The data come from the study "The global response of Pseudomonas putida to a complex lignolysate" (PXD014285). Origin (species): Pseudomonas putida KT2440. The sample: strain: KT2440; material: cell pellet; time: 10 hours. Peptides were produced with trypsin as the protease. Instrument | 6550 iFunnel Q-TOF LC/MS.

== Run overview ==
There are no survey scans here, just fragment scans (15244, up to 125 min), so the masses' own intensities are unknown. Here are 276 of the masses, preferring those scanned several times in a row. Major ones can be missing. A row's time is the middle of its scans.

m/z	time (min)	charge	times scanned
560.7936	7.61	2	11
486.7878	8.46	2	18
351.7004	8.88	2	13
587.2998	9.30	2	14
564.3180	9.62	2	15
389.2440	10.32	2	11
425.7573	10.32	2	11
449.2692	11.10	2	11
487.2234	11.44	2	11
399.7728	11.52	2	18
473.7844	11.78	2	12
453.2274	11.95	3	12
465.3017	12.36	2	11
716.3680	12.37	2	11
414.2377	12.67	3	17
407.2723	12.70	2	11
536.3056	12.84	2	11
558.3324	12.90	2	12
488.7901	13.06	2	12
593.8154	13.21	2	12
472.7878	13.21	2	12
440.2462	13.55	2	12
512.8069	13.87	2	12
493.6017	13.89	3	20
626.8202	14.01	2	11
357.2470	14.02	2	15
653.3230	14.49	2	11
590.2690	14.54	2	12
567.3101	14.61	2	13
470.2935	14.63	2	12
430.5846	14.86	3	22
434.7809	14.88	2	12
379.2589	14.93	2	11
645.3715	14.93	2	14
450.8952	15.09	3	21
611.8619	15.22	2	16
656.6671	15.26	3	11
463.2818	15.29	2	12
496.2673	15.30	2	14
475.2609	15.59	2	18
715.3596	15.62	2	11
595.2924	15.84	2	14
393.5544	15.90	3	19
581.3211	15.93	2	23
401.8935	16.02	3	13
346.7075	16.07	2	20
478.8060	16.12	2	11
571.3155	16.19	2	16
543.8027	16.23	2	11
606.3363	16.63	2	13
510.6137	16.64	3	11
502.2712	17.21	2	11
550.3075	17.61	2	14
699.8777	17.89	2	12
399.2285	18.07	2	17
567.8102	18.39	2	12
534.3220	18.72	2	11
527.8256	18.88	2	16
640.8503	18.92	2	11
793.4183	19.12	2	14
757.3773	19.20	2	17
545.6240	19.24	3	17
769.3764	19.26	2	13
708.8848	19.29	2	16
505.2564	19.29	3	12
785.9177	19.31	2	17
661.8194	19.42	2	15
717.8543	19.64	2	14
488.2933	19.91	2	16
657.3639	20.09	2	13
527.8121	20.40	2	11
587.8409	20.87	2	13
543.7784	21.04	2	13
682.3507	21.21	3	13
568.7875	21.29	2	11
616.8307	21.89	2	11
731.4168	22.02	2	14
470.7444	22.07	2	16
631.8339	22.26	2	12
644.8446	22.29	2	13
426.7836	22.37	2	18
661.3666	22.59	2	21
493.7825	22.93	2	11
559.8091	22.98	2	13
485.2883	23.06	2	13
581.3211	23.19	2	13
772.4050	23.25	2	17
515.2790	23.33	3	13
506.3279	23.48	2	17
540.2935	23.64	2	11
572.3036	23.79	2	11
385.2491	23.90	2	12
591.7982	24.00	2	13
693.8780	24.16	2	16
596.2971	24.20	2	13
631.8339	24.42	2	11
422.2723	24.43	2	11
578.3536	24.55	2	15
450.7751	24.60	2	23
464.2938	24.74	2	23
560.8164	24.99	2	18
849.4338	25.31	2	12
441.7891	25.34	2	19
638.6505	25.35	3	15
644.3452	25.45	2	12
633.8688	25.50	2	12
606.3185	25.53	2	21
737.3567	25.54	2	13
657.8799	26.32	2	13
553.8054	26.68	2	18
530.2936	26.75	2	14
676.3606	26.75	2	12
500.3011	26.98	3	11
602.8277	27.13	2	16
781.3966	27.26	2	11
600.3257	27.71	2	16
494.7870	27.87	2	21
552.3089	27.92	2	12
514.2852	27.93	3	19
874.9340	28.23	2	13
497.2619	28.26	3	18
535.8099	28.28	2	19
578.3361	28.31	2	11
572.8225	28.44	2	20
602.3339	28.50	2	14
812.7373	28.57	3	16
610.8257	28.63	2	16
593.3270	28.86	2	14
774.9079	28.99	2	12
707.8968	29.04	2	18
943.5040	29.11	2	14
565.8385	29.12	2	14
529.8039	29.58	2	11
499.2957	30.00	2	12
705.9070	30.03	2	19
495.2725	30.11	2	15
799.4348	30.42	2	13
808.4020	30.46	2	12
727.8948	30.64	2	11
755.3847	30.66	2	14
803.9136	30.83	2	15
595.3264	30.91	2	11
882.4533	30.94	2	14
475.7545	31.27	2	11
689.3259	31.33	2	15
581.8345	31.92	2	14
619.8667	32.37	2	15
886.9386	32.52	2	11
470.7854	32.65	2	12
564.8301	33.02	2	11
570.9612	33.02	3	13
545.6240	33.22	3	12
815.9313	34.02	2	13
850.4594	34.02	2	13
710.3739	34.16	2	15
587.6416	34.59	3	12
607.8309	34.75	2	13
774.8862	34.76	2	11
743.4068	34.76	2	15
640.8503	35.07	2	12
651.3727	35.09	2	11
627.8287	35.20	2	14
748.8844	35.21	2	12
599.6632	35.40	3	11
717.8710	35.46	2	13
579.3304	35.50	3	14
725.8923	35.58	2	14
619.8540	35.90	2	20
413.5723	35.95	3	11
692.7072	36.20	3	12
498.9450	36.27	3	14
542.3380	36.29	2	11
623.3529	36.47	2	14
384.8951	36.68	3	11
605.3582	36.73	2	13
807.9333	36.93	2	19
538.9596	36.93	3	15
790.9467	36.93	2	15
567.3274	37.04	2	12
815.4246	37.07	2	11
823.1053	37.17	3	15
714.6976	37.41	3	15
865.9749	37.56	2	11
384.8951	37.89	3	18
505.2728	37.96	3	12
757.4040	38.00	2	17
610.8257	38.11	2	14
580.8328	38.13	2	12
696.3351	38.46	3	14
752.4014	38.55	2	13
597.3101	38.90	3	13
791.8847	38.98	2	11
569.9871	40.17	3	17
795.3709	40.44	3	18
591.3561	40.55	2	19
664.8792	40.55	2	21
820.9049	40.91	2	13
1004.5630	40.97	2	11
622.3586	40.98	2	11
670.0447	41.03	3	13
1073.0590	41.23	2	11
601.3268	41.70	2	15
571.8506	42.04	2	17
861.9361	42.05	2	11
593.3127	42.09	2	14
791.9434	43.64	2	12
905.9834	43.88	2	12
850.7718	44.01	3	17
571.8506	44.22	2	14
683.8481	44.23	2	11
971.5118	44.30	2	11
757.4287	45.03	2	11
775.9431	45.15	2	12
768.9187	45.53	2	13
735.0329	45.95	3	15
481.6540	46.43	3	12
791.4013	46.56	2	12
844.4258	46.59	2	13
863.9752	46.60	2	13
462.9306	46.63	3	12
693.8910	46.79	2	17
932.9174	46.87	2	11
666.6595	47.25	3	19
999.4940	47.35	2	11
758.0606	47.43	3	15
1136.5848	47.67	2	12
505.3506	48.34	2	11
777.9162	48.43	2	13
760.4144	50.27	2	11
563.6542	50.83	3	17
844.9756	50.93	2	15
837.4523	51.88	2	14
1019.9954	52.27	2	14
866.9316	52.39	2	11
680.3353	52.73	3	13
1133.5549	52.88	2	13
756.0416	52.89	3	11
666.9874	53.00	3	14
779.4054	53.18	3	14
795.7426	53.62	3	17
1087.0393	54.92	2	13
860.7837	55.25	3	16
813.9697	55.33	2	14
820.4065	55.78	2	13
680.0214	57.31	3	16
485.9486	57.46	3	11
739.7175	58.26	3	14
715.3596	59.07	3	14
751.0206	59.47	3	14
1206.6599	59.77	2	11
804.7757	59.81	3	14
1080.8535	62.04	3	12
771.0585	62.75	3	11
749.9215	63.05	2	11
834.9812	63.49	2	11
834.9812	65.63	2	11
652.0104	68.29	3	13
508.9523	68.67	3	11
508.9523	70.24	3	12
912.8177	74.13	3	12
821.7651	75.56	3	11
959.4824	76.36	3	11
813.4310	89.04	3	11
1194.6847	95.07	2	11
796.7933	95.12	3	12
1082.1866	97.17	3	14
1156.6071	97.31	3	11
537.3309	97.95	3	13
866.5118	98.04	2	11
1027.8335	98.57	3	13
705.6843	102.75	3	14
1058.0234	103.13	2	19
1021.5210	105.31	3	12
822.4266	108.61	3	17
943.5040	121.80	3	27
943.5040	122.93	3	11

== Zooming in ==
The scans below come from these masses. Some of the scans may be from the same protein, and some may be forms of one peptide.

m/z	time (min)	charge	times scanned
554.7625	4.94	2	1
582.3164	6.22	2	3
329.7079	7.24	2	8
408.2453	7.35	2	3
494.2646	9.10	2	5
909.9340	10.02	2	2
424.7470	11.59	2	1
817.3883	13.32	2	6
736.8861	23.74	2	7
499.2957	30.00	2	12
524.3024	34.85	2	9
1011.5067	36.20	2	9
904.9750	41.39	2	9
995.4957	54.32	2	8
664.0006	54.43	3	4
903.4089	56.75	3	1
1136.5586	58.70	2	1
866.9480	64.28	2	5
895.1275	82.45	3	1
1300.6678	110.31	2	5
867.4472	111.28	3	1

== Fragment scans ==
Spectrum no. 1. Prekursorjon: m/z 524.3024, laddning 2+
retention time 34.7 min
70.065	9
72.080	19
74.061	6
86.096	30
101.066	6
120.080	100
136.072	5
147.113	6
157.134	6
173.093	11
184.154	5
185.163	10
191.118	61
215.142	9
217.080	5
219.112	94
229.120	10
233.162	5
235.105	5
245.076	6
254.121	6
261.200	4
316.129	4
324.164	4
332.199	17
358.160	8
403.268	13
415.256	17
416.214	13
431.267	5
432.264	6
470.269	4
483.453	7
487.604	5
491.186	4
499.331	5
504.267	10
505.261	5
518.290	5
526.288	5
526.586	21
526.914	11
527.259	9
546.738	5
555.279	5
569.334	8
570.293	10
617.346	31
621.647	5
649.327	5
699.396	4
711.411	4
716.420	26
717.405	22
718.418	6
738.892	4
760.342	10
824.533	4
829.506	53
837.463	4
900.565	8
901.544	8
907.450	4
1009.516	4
Interpretation: FALVLDELK (99%)
From: Uncharacterized protein (PP_5737, A0A140FWU0)
Fragment matches: {"147.113": "y1", "504.267": "y4", "617.346": "y5", "716.420": "y6", "829.506": "y7", "415.256": "y7++", "219.112": "b2", "332.199": "b3", "431.267": "b4", "699.396": "y6-NH3", "191.118": "a2", "229.120": "internal-LD", "245.076": "internal-DE", "358.160": "internal-LDE", "72.080": "V immonium", "86.096": "L/I immonium", "120.080": "F immonium"}

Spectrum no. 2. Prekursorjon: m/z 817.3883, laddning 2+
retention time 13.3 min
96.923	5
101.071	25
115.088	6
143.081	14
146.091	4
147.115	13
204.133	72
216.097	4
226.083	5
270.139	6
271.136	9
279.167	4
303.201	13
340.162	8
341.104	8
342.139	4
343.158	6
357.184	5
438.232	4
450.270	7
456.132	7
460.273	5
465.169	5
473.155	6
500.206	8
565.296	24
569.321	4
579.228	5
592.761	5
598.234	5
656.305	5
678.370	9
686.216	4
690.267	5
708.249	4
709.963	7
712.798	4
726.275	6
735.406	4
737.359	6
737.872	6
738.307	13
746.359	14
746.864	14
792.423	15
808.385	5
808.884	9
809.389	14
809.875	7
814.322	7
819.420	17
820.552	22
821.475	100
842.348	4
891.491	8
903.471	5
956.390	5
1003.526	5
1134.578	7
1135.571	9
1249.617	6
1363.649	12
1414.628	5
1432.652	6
Interpretation: AAQNDDQVNIDFVGK (99%)
From: Trigger factor (tig, Q88KJ1)
Fragment matches: {"147.115": "y1", "204.133": "y2", "303.201": "y3", "450.270": "y4", "565.296": "y5", "678.370": "y6", "792.423": "y7", "891.491": "y8", "1134.578": "y10", "1249.617": "y11", "1363.649": "y12", "746.359": "y13++", "143.081": "b2", "271.136": "b3", "500.206": "b5", "842.348": "b8", "956.390": "b9", "737.359": "y13-H2O++", "726.275": "b7-NH3", "115.088": "a2", "808.385": "p-H2O++", "808.884": "p-NH3++", "343.158": "internal-DQV", "101.071": "Q immonium", "746.864": "y13++ 13C", "809.389": "p-NH3++ 13C"}

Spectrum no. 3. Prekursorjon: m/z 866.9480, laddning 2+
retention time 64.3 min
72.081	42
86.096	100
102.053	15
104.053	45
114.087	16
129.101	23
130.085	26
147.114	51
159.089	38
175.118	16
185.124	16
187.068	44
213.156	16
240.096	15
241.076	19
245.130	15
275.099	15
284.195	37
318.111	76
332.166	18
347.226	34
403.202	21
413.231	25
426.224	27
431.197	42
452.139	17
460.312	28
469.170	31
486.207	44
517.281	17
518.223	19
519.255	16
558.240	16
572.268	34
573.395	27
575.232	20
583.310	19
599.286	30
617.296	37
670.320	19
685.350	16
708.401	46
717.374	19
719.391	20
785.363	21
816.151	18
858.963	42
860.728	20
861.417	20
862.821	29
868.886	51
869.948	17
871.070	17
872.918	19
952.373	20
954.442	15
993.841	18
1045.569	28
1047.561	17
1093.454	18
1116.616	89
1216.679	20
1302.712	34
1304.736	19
Interpretation: GEMLSVADVEEILSIK (99%)
From: Septum site-determining protein MinD (minD, Q88M42)
Fragment matches: {"147.114": "y1", "347.226": "y3", "460.312": "y4", "573.395": "y5", "1045.569": "y9", "1116.616": "y10", "1302.712": "y12", "708.401": "y13++", "187.068": "b2", "318.111": "b3", "431.197": "b4", "518.223": "b5", "617.296": "b6", "129.101": "y1-H2O", "130.085": "y1-NH3", "599.286": "b6-H2O", "670.320": "b7-H2O", "785.363": "b8-H2O", "403.202": "a4", "245.130": "internal-ML", "332.166": "internal-MLS", "72.081": "V immonium", "86.096": "L/I immonium", "104.053": "M immonium"}

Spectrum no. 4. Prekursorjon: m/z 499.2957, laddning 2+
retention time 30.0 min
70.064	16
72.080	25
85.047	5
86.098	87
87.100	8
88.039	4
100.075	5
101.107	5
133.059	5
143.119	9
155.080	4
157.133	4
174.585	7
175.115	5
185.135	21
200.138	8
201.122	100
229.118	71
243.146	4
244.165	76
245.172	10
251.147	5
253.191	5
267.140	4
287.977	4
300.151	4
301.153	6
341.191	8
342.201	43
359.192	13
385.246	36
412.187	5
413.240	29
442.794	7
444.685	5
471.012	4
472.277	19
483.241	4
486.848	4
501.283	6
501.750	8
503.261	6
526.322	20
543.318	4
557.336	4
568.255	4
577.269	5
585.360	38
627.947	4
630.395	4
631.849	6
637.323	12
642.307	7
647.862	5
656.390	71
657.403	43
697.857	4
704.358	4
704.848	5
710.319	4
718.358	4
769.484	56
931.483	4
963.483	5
Interpretation: DIIAILDPK (99%)
From: H-NS family protein MvaT (PP_3765, Q88GF9)
Fragment matches: {"244.165": "y2", "359.192": "y3", "472.277": "y4", "585.360": "y5", "769.484": "y7", "385.246": "y7++", "229.118": "b2", "342.201": "b3", "413.240": "b4", "526.322": "b5", "88.039": "a1", "201.122": "a2", "70.064": "P immonium", "86.098": "L/I immonium", "101.107": "K immonium"}

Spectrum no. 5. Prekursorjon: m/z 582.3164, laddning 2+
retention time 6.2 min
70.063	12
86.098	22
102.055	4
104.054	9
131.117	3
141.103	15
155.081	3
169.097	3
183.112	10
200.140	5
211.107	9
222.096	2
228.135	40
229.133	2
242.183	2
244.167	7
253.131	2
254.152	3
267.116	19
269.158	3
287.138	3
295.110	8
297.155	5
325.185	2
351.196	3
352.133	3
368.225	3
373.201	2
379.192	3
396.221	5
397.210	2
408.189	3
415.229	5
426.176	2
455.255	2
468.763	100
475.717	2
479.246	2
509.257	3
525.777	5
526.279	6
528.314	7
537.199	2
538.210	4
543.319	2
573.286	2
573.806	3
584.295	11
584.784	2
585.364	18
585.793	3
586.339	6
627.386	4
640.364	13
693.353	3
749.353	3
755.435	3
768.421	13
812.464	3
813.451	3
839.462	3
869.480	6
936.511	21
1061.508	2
Interpretation: LNPAGAPAVEPK (90%)
From: Trigger factor (tig, Q88KJ1)
Fragment matches: {"244.167": "y2", "373.201": "y3", "543.319": "y5", "640.364": "y6", "768.421": "y8", "839.462": "y9", "936.511": "y10", "468.763": "y10++", "525.777": "y11++", "228.135": "b2", "325.185": "b3", "396.221": "b4", "455.255": "y4-NH3", "526.279": "y5-NH3", "211.107": "b2-NH3", "379.192": "b4-NH3", "200.140": "a2", "368.225": "a4", "573.806": "p-NH3++", "141.103": "internal-PA-CO", "169.097": "internal-PA", "297.155": "internal-PAGA", "397.210": "internal-PAVE", "70.063": "P immonium", "86.098": "L/I immonium", "102.055": "E immonium"}

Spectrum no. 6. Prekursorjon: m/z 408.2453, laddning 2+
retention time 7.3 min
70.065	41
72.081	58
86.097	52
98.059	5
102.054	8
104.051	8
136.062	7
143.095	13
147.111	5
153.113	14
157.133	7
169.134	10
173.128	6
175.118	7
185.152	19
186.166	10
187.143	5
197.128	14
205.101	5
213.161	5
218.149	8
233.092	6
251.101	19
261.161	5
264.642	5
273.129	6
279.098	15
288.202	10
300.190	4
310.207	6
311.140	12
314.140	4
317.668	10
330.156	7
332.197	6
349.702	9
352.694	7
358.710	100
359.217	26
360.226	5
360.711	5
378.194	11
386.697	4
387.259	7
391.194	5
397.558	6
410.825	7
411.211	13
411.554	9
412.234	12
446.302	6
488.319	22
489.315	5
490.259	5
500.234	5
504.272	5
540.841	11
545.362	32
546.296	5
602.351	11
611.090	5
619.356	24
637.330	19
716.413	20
Interpretation: VPMTVIR (90%)
From: Trigger factor (tig, Q88KJ1)
Fragment matches: {"175.118": "y1", "288.202": "y2", "488.319": "y4", "619.356": "y5", "716.413": "y6", "358.710": "y6++", "197.128": "b2", "349.702": "y6-H2O++", "411.211": "b4-H2O", "169.134": "a2", "213.161": "internal-VI", "70.065": "P immonium", "72.081": "V immonium", "86.097": "L/I immonium", "104.051": "M immonium"}

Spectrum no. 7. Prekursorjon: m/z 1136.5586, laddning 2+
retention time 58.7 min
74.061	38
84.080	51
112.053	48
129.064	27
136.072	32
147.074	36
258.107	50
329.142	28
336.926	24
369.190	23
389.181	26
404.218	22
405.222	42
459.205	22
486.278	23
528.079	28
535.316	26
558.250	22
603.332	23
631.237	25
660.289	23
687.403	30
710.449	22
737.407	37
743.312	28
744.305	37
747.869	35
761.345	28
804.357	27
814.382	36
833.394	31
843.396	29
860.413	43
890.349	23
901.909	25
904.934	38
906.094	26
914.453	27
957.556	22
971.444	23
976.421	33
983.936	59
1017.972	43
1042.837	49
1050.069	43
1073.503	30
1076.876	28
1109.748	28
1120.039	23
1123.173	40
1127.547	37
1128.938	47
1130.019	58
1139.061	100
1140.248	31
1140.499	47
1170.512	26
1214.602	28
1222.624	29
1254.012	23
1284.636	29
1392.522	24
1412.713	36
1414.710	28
Interpretation: QEAFGDLVQASFYEAIVEQK (90%)
From: Trigger factor (tig, Q88KJ1)
Fragment matches: {"404.218": "y3", "687.403": "y6", "1284.636": "y11", "1412.713": "y12", "258.107": "b2", "329.142": "b3", "761.345": "b7", "860.413": "b8", "747.869": "y13-NH3++", "631.237": "b6-NH3", "843.396": "b8-NH3", "971.444": "b9-NH3", "1127.547": "p-H2O++", "84.080": "K-NH3 immonium"}

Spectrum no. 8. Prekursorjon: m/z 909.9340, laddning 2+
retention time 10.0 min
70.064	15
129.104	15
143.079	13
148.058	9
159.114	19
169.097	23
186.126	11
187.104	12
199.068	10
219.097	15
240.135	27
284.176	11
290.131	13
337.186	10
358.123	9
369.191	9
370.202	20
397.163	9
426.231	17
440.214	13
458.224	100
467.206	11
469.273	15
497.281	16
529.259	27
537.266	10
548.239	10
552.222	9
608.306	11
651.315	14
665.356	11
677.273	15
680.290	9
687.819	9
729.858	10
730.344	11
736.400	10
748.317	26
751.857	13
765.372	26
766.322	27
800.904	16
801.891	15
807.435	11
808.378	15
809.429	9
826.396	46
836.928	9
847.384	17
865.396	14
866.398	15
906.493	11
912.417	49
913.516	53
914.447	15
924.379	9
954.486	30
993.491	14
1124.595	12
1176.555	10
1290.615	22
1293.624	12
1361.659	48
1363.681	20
Interpretation: SVSYEEAVKPAEAPAAAE (99%)
From: Trigger factor (tig, Q88KJ1)
Fragment matches: {"148.058": "y1", "219.097": "y2", "290.131": "y3", "458.224": "y5", "529.259": "y6", "826.396": "y9", "954.486": "y10", "1124.595": "y12", "766.322": "b7", "865.396": "b8", "993.491": "b9", "1290.615": "b12", "1361.659": "b13", "729.858": "b14++", "765.372": "b15++", "800.904": "b16++", "440.214": "y5-H2O", "808.378": "y9-H2O", "169.097": "b2-H2O", "548.239": "b5-H2O", "677.273": "b6-H2O", "748.317": "b7-H2O", "847.384": "b8-H2O", "537.266": "b10-NH3++", "159.114": "a2", "240.135": "internal-APA", "426.231": "internal-KPAE", "70.064": "P immonium", "866.398": "b8 13C"}

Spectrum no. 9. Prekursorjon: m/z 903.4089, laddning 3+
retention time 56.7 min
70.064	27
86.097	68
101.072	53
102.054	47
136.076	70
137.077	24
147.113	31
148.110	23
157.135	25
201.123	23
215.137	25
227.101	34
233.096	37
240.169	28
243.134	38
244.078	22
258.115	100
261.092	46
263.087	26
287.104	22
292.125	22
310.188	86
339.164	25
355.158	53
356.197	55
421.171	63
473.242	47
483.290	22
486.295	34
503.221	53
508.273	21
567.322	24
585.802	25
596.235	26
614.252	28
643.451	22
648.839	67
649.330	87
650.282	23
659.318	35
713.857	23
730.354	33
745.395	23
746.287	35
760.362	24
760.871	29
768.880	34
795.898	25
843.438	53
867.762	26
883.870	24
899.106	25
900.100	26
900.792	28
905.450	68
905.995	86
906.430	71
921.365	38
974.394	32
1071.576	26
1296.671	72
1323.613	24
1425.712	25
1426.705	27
Interpretation: EMIEEMASAYQEPEQVIAWYYK (90%)
From: Trigger factor (tig, Q88KJ1)
Fragment matches: {"147.113": "y1", "473.242": "y3", "659.318": "y4", "730.354": "y5", "843.438": "y6", "1296.671": "y10", "648.839": "y10++", "1425.712": "y11", "261.092": "b2", "503.221": "b4", "921.365": "b8", "768.880": "y12-NH3++", "614.252": "b5-H2O", "974.394": "b9-H2O", "102.054": "a1", "233.096": "a2", "421.171": "internal-YQE", "70.064": "P immonium", "86.097": "L/I immonium", "101.072": "Q immonium", "136.076": "Y immonium", "1426.705": "y11 13C"}

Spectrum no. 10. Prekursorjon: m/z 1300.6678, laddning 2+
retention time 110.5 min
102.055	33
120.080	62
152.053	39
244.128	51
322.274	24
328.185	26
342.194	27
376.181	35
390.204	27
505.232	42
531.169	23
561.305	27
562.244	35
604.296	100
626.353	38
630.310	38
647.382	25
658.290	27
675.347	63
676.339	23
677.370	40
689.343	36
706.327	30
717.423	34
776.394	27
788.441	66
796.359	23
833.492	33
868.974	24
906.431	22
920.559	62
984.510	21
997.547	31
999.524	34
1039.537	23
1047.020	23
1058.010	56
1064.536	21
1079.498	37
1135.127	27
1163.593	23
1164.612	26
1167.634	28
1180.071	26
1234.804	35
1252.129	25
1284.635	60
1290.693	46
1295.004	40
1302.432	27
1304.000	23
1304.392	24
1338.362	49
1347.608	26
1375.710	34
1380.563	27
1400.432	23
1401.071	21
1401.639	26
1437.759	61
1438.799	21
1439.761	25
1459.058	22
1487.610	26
Interpretation: DLEFVAIFEVFPEFTVAGLESIK (90%)
From: Trigger factor (tig, Q88KJ1)
Fragment matches: {"717.423": "y7", "1290.693": "y12", "1437.759": "y13", "505.232": "b4", "604.296": "b5", "675.347": "b6", "1064.536": "b9", "1163.593": "b10", "390.204": "internal-LEF", "102.055": "E immonium", "120.080": "F immonium"}

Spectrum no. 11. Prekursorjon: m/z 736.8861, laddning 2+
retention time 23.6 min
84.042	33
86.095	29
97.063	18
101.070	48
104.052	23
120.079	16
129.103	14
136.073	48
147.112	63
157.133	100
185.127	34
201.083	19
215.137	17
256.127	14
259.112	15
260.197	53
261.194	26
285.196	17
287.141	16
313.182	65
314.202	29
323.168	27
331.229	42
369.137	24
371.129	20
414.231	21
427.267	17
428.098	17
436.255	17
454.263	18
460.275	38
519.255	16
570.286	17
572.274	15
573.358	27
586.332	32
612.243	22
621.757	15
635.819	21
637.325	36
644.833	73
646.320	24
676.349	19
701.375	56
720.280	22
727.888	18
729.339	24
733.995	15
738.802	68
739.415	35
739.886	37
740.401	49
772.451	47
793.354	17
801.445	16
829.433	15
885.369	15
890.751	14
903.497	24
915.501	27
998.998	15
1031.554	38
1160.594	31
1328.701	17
Interpretation: ALQEQMAQLEALK (99%)
From: H-NS family protein MvaT (PP_3765, Q88GF9)
Fragment matches: {"147.112": "y1", "260.197": "y2", "331.229": "y3", "460.275": "y4", "573.358": "y5", "772.451": "y7", "903.497": "y8", "1031.554": "y9", "1160.594": "y10", "644.833": "y11++", "701.375": "y12++", "185.127": "b2", "313.182": "b3", "570.286": "b5", "129.103": "y1-H2O", "314.202": "y3-NH3", "635.819": "y11-H2O++", "157.133": "a2", "285.196": "a3", "727.888": "p-H2O++", "86.095": "L/I immonium", "101.070": "Q immonium", "104.052": "M immonium"}

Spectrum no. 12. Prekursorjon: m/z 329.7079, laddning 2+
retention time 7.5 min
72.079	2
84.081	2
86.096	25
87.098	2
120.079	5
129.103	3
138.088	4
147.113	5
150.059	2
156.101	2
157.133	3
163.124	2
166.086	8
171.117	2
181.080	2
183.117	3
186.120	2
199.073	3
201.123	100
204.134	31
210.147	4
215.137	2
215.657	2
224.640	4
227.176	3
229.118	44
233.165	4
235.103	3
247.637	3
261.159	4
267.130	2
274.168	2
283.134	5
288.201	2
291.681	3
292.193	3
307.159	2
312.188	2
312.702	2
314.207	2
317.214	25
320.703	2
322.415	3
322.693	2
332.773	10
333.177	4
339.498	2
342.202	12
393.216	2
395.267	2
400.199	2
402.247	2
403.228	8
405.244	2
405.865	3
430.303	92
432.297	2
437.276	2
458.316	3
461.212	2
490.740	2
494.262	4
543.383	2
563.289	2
Interpretation: unassigned

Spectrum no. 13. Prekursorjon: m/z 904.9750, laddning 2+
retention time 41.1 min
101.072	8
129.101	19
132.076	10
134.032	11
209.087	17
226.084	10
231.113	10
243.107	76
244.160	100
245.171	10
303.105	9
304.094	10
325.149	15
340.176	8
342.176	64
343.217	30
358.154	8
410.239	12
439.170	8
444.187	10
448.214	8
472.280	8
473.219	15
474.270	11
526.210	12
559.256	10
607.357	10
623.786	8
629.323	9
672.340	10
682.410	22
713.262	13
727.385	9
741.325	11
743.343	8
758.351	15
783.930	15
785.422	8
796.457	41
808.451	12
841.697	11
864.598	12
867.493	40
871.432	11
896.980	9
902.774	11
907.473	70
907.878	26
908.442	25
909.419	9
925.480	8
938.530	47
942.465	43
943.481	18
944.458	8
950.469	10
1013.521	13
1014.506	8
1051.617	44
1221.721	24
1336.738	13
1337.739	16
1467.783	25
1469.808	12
Interpretation: NQVMDGLLAANPIEVPK (99%)
From: Trigger factor (tig, Q88KJ1)
Fragment matches: {"472.280": "y4", "682.410": "y6", "796.457": "y7", "867.493": "y8", "938.530": "y9", "1051.617": "y10", "1221.721": "y12", "1336.738": "y13", "1467.783": "y14", "783.930": "y15++", "243.107": "b2", "342.176": "b3", "473.219": "b4", "758.351": "b7", "871.432": "b8", "942.465": "b9", "1013.521": "b10", "129.101": "y1-H2O", "226.084": "b2-NH3", "325.149": "b3-NH3", "741.325": "b7-NH3", "304.094": "internal-MDG", "101.072": "Q immonium", "1337.739": "y13 13C"}

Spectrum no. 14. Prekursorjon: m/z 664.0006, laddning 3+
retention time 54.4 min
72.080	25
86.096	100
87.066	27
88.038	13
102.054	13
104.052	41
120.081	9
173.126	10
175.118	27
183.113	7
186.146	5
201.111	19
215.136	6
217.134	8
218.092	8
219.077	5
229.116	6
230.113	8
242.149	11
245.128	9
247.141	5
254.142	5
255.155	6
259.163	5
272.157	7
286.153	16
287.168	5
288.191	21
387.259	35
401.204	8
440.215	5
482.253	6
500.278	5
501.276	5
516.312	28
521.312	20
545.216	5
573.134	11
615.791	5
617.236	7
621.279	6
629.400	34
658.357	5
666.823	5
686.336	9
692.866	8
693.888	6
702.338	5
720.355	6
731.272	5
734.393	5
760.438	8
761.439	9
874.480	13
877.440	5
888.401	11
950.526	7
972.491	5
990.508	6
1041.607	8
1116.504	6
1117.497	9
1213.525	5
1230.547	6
Interpretation: LSAEVADSDLDNMLEVLR (90%)
From: Trigger factor (tig, Q88KJ1)
Fragment matches: {"175.118": "y1", "516.312": "y4", "629.400": "y5", "760.438": "y6", "874.480": "y7", "272.157": "b3", "401.204": "b4", "500.278": "b5", "686.336": "b7", "888.401": "b9", "1116.504": "b11", "1230.547": "b12", "972.491": "y8-NH3", "183.113": "b2-H2O", "482.253": "b5-H2O", "1213.525": "b12-NH3", "173.126": "a2", "72.080": "V immonium", "86.096": "L/I immonium", "88.038": "D immonium", "102.054": "E immonium", "104.052": "M immonium"}

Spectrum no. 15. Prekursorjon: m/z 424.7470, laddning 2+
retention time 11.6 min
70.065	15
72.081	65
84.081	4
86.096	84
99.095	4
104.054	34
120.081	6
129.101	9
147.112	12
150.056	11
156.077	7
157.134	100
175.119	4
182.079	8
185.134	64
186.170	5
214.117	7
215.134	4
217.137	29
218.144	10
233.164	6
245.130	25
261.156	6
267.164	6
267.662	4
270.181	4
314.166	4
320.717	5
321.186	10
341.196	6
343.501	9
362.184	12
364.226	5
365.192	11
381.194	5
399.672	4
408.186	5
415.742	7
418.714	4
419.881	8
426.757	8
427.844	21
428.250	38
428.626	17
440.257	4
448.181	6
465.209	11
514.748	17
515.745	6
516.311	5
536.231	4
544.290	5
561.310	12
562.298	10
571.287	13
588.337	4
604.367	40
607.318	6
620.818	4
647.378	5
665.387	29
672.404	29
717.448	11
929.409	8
Interpretation: MLGILSSK (30%)
From: Septum site-determining protein MinD (minD, Q88M42), if the peptide is right
Fragment matches: {"147.112": "y1", "604.367": "y6", "717.448": "y7", "245.130": "b2", "129.101": "y1-H2O", "217.137": "a2", "415.742": "p-H2O++", "84.081": "K-NH3 immonium", "86.096": "L/I immonium", "104.054": "M immonium"}

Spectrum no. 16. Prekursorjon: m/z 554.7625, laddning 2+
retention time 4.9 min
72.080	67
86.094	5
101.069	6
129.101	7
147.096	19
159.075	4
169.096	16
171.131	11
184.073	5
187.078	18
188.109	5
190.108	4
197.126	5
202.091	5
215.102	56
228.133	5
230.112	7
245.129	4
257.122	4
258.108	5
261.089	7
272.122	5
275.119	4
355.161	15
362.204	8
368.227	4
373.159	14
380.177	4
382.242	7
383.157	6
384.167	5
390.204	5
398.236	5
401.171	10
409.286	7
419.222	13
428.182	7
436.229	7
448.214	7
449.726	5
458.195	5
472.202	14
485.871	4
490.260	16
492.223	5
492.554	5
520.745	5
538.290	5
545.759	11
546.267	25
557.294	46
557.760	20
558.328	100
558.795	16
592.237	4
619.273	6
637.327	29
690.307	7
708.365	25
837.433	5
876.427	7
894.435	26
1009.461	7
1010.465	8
Interpretation: VDGEAFAGGSAK (99%)
From: Trigger factor (tig, Q88KJ1)
Fragment matches: {"362.204": "y4", "419.222": "y5", "490.260": "y6", "637.327": "y7", "708.365": "y8", "894.435": "y10", "1009.461": "y11", "215.102": "b2", "272.122": "b3", "401.171": "b4", "472.202": "b5", "619.273": "b6", "690.307": "b7", "129.101": "y1-H2O", "876.427": "y10-H2O", "383.157": "b4-H2O", "545.759": "p-H2O++", "258.108": "internal-GEA", "72.080": "V immonium", "1010.465": "y11 13C"}

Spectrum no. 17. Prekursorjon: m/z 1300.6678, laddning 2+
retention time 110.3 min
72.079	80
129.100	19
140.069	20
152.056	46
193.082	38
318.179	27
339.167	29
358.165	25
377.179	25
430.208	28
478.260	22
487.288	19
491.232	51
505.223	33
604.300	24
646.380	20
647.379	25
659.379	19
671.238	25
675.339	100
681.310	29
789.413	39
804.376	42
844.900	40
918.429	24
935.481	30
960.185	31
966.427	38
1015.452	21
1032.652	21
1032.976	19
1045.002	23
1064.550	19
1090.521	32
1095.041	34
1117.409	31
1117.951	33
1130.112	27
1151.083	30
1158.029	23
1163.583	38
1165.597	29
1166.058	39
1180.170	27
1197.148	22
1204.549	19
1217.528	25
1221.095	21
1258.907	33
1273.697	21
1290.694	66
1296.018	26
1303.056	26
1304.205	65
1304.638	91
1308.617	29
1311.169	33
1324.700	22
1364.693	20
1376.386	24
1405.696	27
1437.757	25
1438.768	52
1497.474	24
Same precursor as scan 10 and at about the same time. Shared peaks include that scan's b4, b5, b6, b9, b10, y12 and y13.
Interpretation: DLEFVAIFEVFPEFTVAGLESIK (90%)
From: Trigger factor (tig, Q88KJ1)
Fragment matches: {"646.380": "y6", "1290.694": "y12", "1437.757": "y13", "358.165": "b3", "505.223": "b4", "604.300": "b5", "675.339": "b6", "935.481": "b8", "1064.550": "b9", "1163.583": "b10", "318.179": "internal-FVA", "72.079": "V immonium"}

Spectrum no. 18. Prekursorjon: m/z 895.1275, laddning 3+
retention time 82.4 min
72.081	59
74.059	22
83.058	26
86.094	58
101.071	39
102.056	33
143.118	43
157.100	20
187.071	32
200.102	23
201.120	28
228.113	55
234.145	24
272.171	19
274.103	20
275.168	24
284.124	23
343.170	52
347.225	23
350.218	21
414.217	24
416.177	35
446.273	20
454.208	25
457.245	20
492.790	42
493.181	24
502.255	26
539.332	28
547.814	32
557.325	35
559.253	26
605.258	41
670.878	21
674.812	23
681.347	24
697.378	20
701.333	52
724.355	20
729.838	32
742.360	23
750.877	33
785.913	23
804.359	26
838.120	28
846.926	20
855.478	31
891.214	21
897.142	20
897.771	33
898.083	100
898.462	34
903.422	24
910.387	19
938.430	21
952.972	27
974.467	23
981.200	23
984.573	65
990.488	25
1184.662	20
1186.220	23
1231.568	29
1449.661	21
Interpretation: DASSMLAQVAQELGVAQPEVQAILSK (90%)
From: SPOR domain-containing protein (PP_5077, Q88CV3)
Fragment matches: {"74.059": "y1++", "234.145": "y2", "347.225": "y3", "984.573": "y9", "492.790": "y9++", "855.478": "y16++", "187.071": "b2", "274.103": "b3", "605.258": "b6", "804.359": "b8", "903.422": "b9", "974.467": "b10", "1231.568": "b12", "547.814": "y10-H2O++", "72.081": "V immonium", "86.094": "L/I immonium", "101.071": "Q immonium", "102.056": "E immonium"}

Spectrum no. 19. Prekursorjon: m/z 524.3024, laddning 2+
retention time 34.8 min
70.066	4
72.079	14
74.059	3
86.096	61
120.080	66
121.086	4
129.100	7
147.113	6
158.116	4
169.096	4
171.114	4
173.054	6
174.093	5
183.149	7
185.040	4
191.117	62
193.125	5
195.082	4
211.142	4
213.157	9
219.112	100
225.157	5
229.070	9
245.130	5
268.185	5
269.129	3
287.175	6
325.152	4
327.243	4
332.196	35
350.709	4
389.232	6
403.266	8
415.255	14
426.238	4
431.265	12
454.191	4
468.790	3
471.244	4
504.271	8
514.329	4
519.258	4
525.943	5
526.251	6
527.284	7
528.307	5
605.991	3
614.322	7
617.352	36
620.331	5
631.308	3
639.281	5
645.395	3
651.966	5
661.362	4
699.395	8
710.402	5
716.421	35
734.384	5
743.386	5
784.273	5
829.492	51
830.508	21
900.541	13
The same precursor as scan 1 and at about the same time. Shared peaks include that scan's b2, b3, b4, y1, y4, y5, y6 and y7++.
Interpretation: FALVLDELK (99%)
From: Uncharacterized protein (PP_5737, A0A140FWU0)
Fragment matches: {"147.113": "y1", "504.271": "y4", "617.352": "y5", "716.421": "y6", "415.255": "y7++", "900.541": "y8", "219.112": "b2", "332.196": "b3", "431.265": "b4", "699.395": "y6-NH3", "191.117": "a2", "471.244": "internal-LDEL", "72.079": "V immonium", "86.096": "L/I immonium", "120.080": "F immonium"}

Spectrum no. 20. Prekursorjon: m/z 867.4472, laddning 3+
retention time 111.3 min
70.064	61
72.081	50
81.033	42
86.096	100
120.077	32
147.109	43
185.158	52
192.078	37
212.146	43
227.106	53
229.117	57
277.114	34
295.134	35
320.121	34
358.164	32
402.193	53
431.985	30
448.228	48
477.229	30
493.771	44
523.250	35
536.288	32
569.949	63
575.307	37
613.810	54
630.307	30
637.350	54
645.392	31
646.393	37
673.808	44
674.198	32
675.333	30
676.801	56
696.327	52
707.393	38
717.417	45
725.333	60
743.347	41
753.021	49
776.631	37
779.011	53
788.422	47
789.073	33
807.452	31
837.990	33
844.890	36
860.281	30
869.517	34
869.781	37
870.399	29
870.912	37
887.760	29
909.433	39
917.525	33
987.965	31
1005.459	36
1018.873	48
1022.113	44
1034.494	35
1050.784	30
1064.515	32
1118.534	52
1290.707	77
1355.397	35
Same neutral mass as scan 10, in a different charge state. Shared peaks include that scan's b6, b9, y7 and y12.
Interpretation: DLEFVAIFEVFPEFTVAGLESIK (90%)
From: Trigger factor (tig, Q88KJ1)
Fragment matches: {"717.417": "y7", "917.525": "y9", "1290.707": "y12", "229.117": "b2", "358.164": "b3", "675.333": "b6", "788.422": "b7", "1064.515": "b9", "637.350": "y12-NH3++", "70.064": "P immonium", "72.081": "V immonium", "86.096": "L/I immonium"}

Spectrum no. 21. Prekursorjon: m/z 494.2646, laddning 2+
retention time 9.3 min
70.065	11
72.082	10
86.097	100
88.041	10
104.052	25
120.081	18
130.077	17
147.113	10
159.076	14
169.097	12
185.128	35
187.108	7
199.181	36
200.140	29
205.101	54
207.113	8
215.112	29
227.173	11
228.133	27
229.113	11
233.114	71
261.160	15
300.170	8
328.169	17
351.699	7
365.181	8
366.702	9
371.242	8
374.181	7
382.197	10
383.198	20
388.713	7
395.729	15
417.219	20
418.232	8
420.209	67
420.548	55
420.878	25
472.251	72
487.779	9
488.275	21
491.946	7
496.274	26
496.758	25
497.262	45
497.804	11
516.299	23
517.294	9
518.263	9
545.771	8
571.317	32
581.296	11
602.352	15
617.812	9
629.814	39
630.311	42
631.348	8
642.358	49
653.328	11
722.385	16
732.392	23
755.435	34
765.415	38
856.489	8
Interpretation: MTIAVPAER (99%)
From: Trigger factor (tig, Q88KJ1)
Fragment matches: {"472.251": "y4", "571.317": "y5", "642.358": "y6", "755.435": "y7", "856.489": "y8", "417.219": "b4", "328.169": "b3-H2O", "205.101": "a2", "70.065": "P immonium", "72.082": "V immonium", "86.097": "L/I immonium", "104.052": "M immonium"}

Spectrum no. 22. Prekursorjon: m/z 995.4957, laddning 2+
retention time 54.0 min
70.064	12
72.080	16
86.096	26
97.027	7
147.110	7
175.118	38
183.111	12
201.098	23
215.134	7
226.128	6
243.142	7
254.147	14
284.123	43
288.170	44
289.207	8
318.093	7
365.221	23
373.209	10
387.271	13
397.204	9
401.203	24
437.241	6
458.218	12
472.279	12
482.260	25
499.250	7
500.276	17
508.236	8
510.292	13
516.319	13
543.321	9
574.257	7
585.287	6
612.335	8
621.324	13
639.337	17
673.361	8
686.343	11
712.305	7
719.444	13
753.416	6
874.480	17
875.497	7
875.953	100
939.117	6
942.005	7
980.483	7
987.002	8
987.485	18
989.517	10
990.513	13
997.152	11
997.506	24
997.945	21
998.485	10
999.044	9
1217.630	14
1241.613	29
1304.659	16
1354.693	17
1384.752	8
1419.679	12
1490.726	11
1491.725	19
The same neutral mass as scan 14, in a different charge state and at about the same time. The peaks in common include that scan's b4, b5, b7, y1, y4 and y7.
Interpretation: LSAEVADSDLDNMLEVLR (90%)
From: Trigger factor (tig, Q88KJ1)
Fragment matches: {"175.118": "y1", "387.271": "y3", "516.319": "y4", "874.480": "y7", "989.517": "y8", "1217.630": "y10", "1304.659": "y11", "1419.679": "y12", "1490.726": "y13", "401.203": "b4", "500.276": "b5", "686.343": "b7", "183.111": "b2-H2O", "254.147": "b3-H2O", "482.260": "b5-H2O", "373.209": "a4", "472.279": "a5", "987.002": "p-NH3++", "318.093": "internal-DSD", "72.080": "V immonium", "86.096": "L/I immonium", "1491.725": "y13 13C"}

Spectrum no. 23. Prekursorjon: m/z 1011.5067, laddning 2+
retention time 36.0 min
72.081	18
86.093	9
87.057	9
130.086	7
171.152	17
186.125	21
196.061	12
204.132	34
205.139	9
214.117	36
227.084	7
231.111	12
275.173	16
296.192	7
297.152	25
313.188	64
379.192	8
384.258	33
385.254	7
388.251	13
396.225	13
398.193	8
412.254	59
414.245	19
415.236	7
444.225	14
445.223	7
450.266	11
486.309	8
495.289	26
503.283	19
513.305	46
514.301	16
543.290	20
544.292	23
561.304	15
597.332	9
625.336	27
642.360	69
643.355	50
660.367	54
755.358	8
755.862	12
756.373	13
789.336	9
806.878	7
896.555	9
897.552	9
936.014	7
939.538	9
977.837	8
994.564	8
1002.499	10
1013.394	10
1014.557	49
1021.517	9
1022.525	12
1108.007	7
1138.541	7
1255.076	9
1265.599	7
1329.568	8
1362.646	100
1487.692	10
Interpretation: VVNVTFPEDYQNLDLAGK (98%)
From: Trigger factor (tig, Q88KJ1)
Fragment matches: {"204.132": "y2", "275.173": "y3", "388.251": "y4", "503.283": "y5", "1021.517": "y9", "1265.599": "y11", "1362.646": "y12", "755.358": "y13++", "313.188": "b3", "412.254": "b4", "513.305": "b5", "660.367": "b6", "130.086": "y1-NH3", "495.289": "b5-H2O", "642.360": "b6-H2O", "643.355": "b6-NH3", "171.152": "a2", "384.258": "a4", "1002.499": "p-H2O++", "214.117": "internal-VN", "72.081": "V immonium", "755.862": "y13++ 13C"}

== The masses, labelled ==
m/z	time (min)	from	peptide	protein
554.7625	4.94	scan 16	VDGEAFAGGSAK	tig
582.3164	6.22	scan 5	LNPAGAPAVEPK	tig
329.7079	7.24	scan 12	unknown	-
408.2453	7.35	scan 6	VPMTVIR	tig
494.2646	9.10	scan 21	MTIAVPAER	tig
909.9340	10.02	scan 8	SVSYEEAVKPAEAPAAAE	tig
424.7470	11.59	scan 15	MLGILSSK (only a guess)	minD, if the peptide is right
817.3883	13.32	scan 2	AAQNDDQVNIDFVGK	tig
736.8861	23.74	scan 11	ALQEQMAQLEALK	H-NS family protein MvaT (Q88GF9)
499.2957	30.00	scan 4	DIIAILDPK	H-NS family protein MvaT (Q88GF9)
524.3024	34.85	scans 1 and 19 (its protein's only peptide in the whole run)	FALVLDELK	Uncharacterized protein (A0A140FWU0) (rests on one peptide)
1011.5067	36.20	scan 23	VVNVTFPEDYQNLDLAGK	tig
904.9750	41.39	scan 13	NQVMDGLLAANPIEVPK	tig
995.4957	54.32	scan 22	LSAEVADSDLDNMLEVLR	tig
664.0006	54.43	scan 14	LSAEVADSDLDNMLEVLR	tig
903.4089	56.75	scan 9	EMIEEMASAYQEPEQVIAWYYK	tig
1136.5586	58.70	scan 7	QEAFGDLVQASFYEAIVEQK	tig
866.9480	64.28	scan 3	GEMLSVADVEEILSIK	minD
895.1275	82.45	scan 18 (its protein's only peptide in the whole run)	DASSMLAQVAQELGVAQPEVQAILSK	SPOR domain-containing protein (Q88CV3) (rests on one peptide)
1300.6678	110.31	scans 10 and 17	DLEFVAIFEVFPEFTVAGLESIK	tig
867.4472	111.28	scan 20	DLEFVAIFEVFPEFTVAGLESIK	tig

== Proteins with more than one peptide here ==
- Scans 2, 5, 6, 7, 8, 9, 10, 13, 14, 16, 17, 20, 21, 22 and 23: 12 peptides of Trigger factor (tig, Q88KJ1). These scans cover residues 15-23, 49-55, 64-95, 102-124, 128-145, 157-183, 212-229, 288-304, 368-389 and 420-437 of its 437 residues.
- Scans 4 and 11: 2 peptides of H-NS family protein MvaT (PP_3765, Q88GF9). These scans cover residues 13-25 and 53-61 of its 119 residues.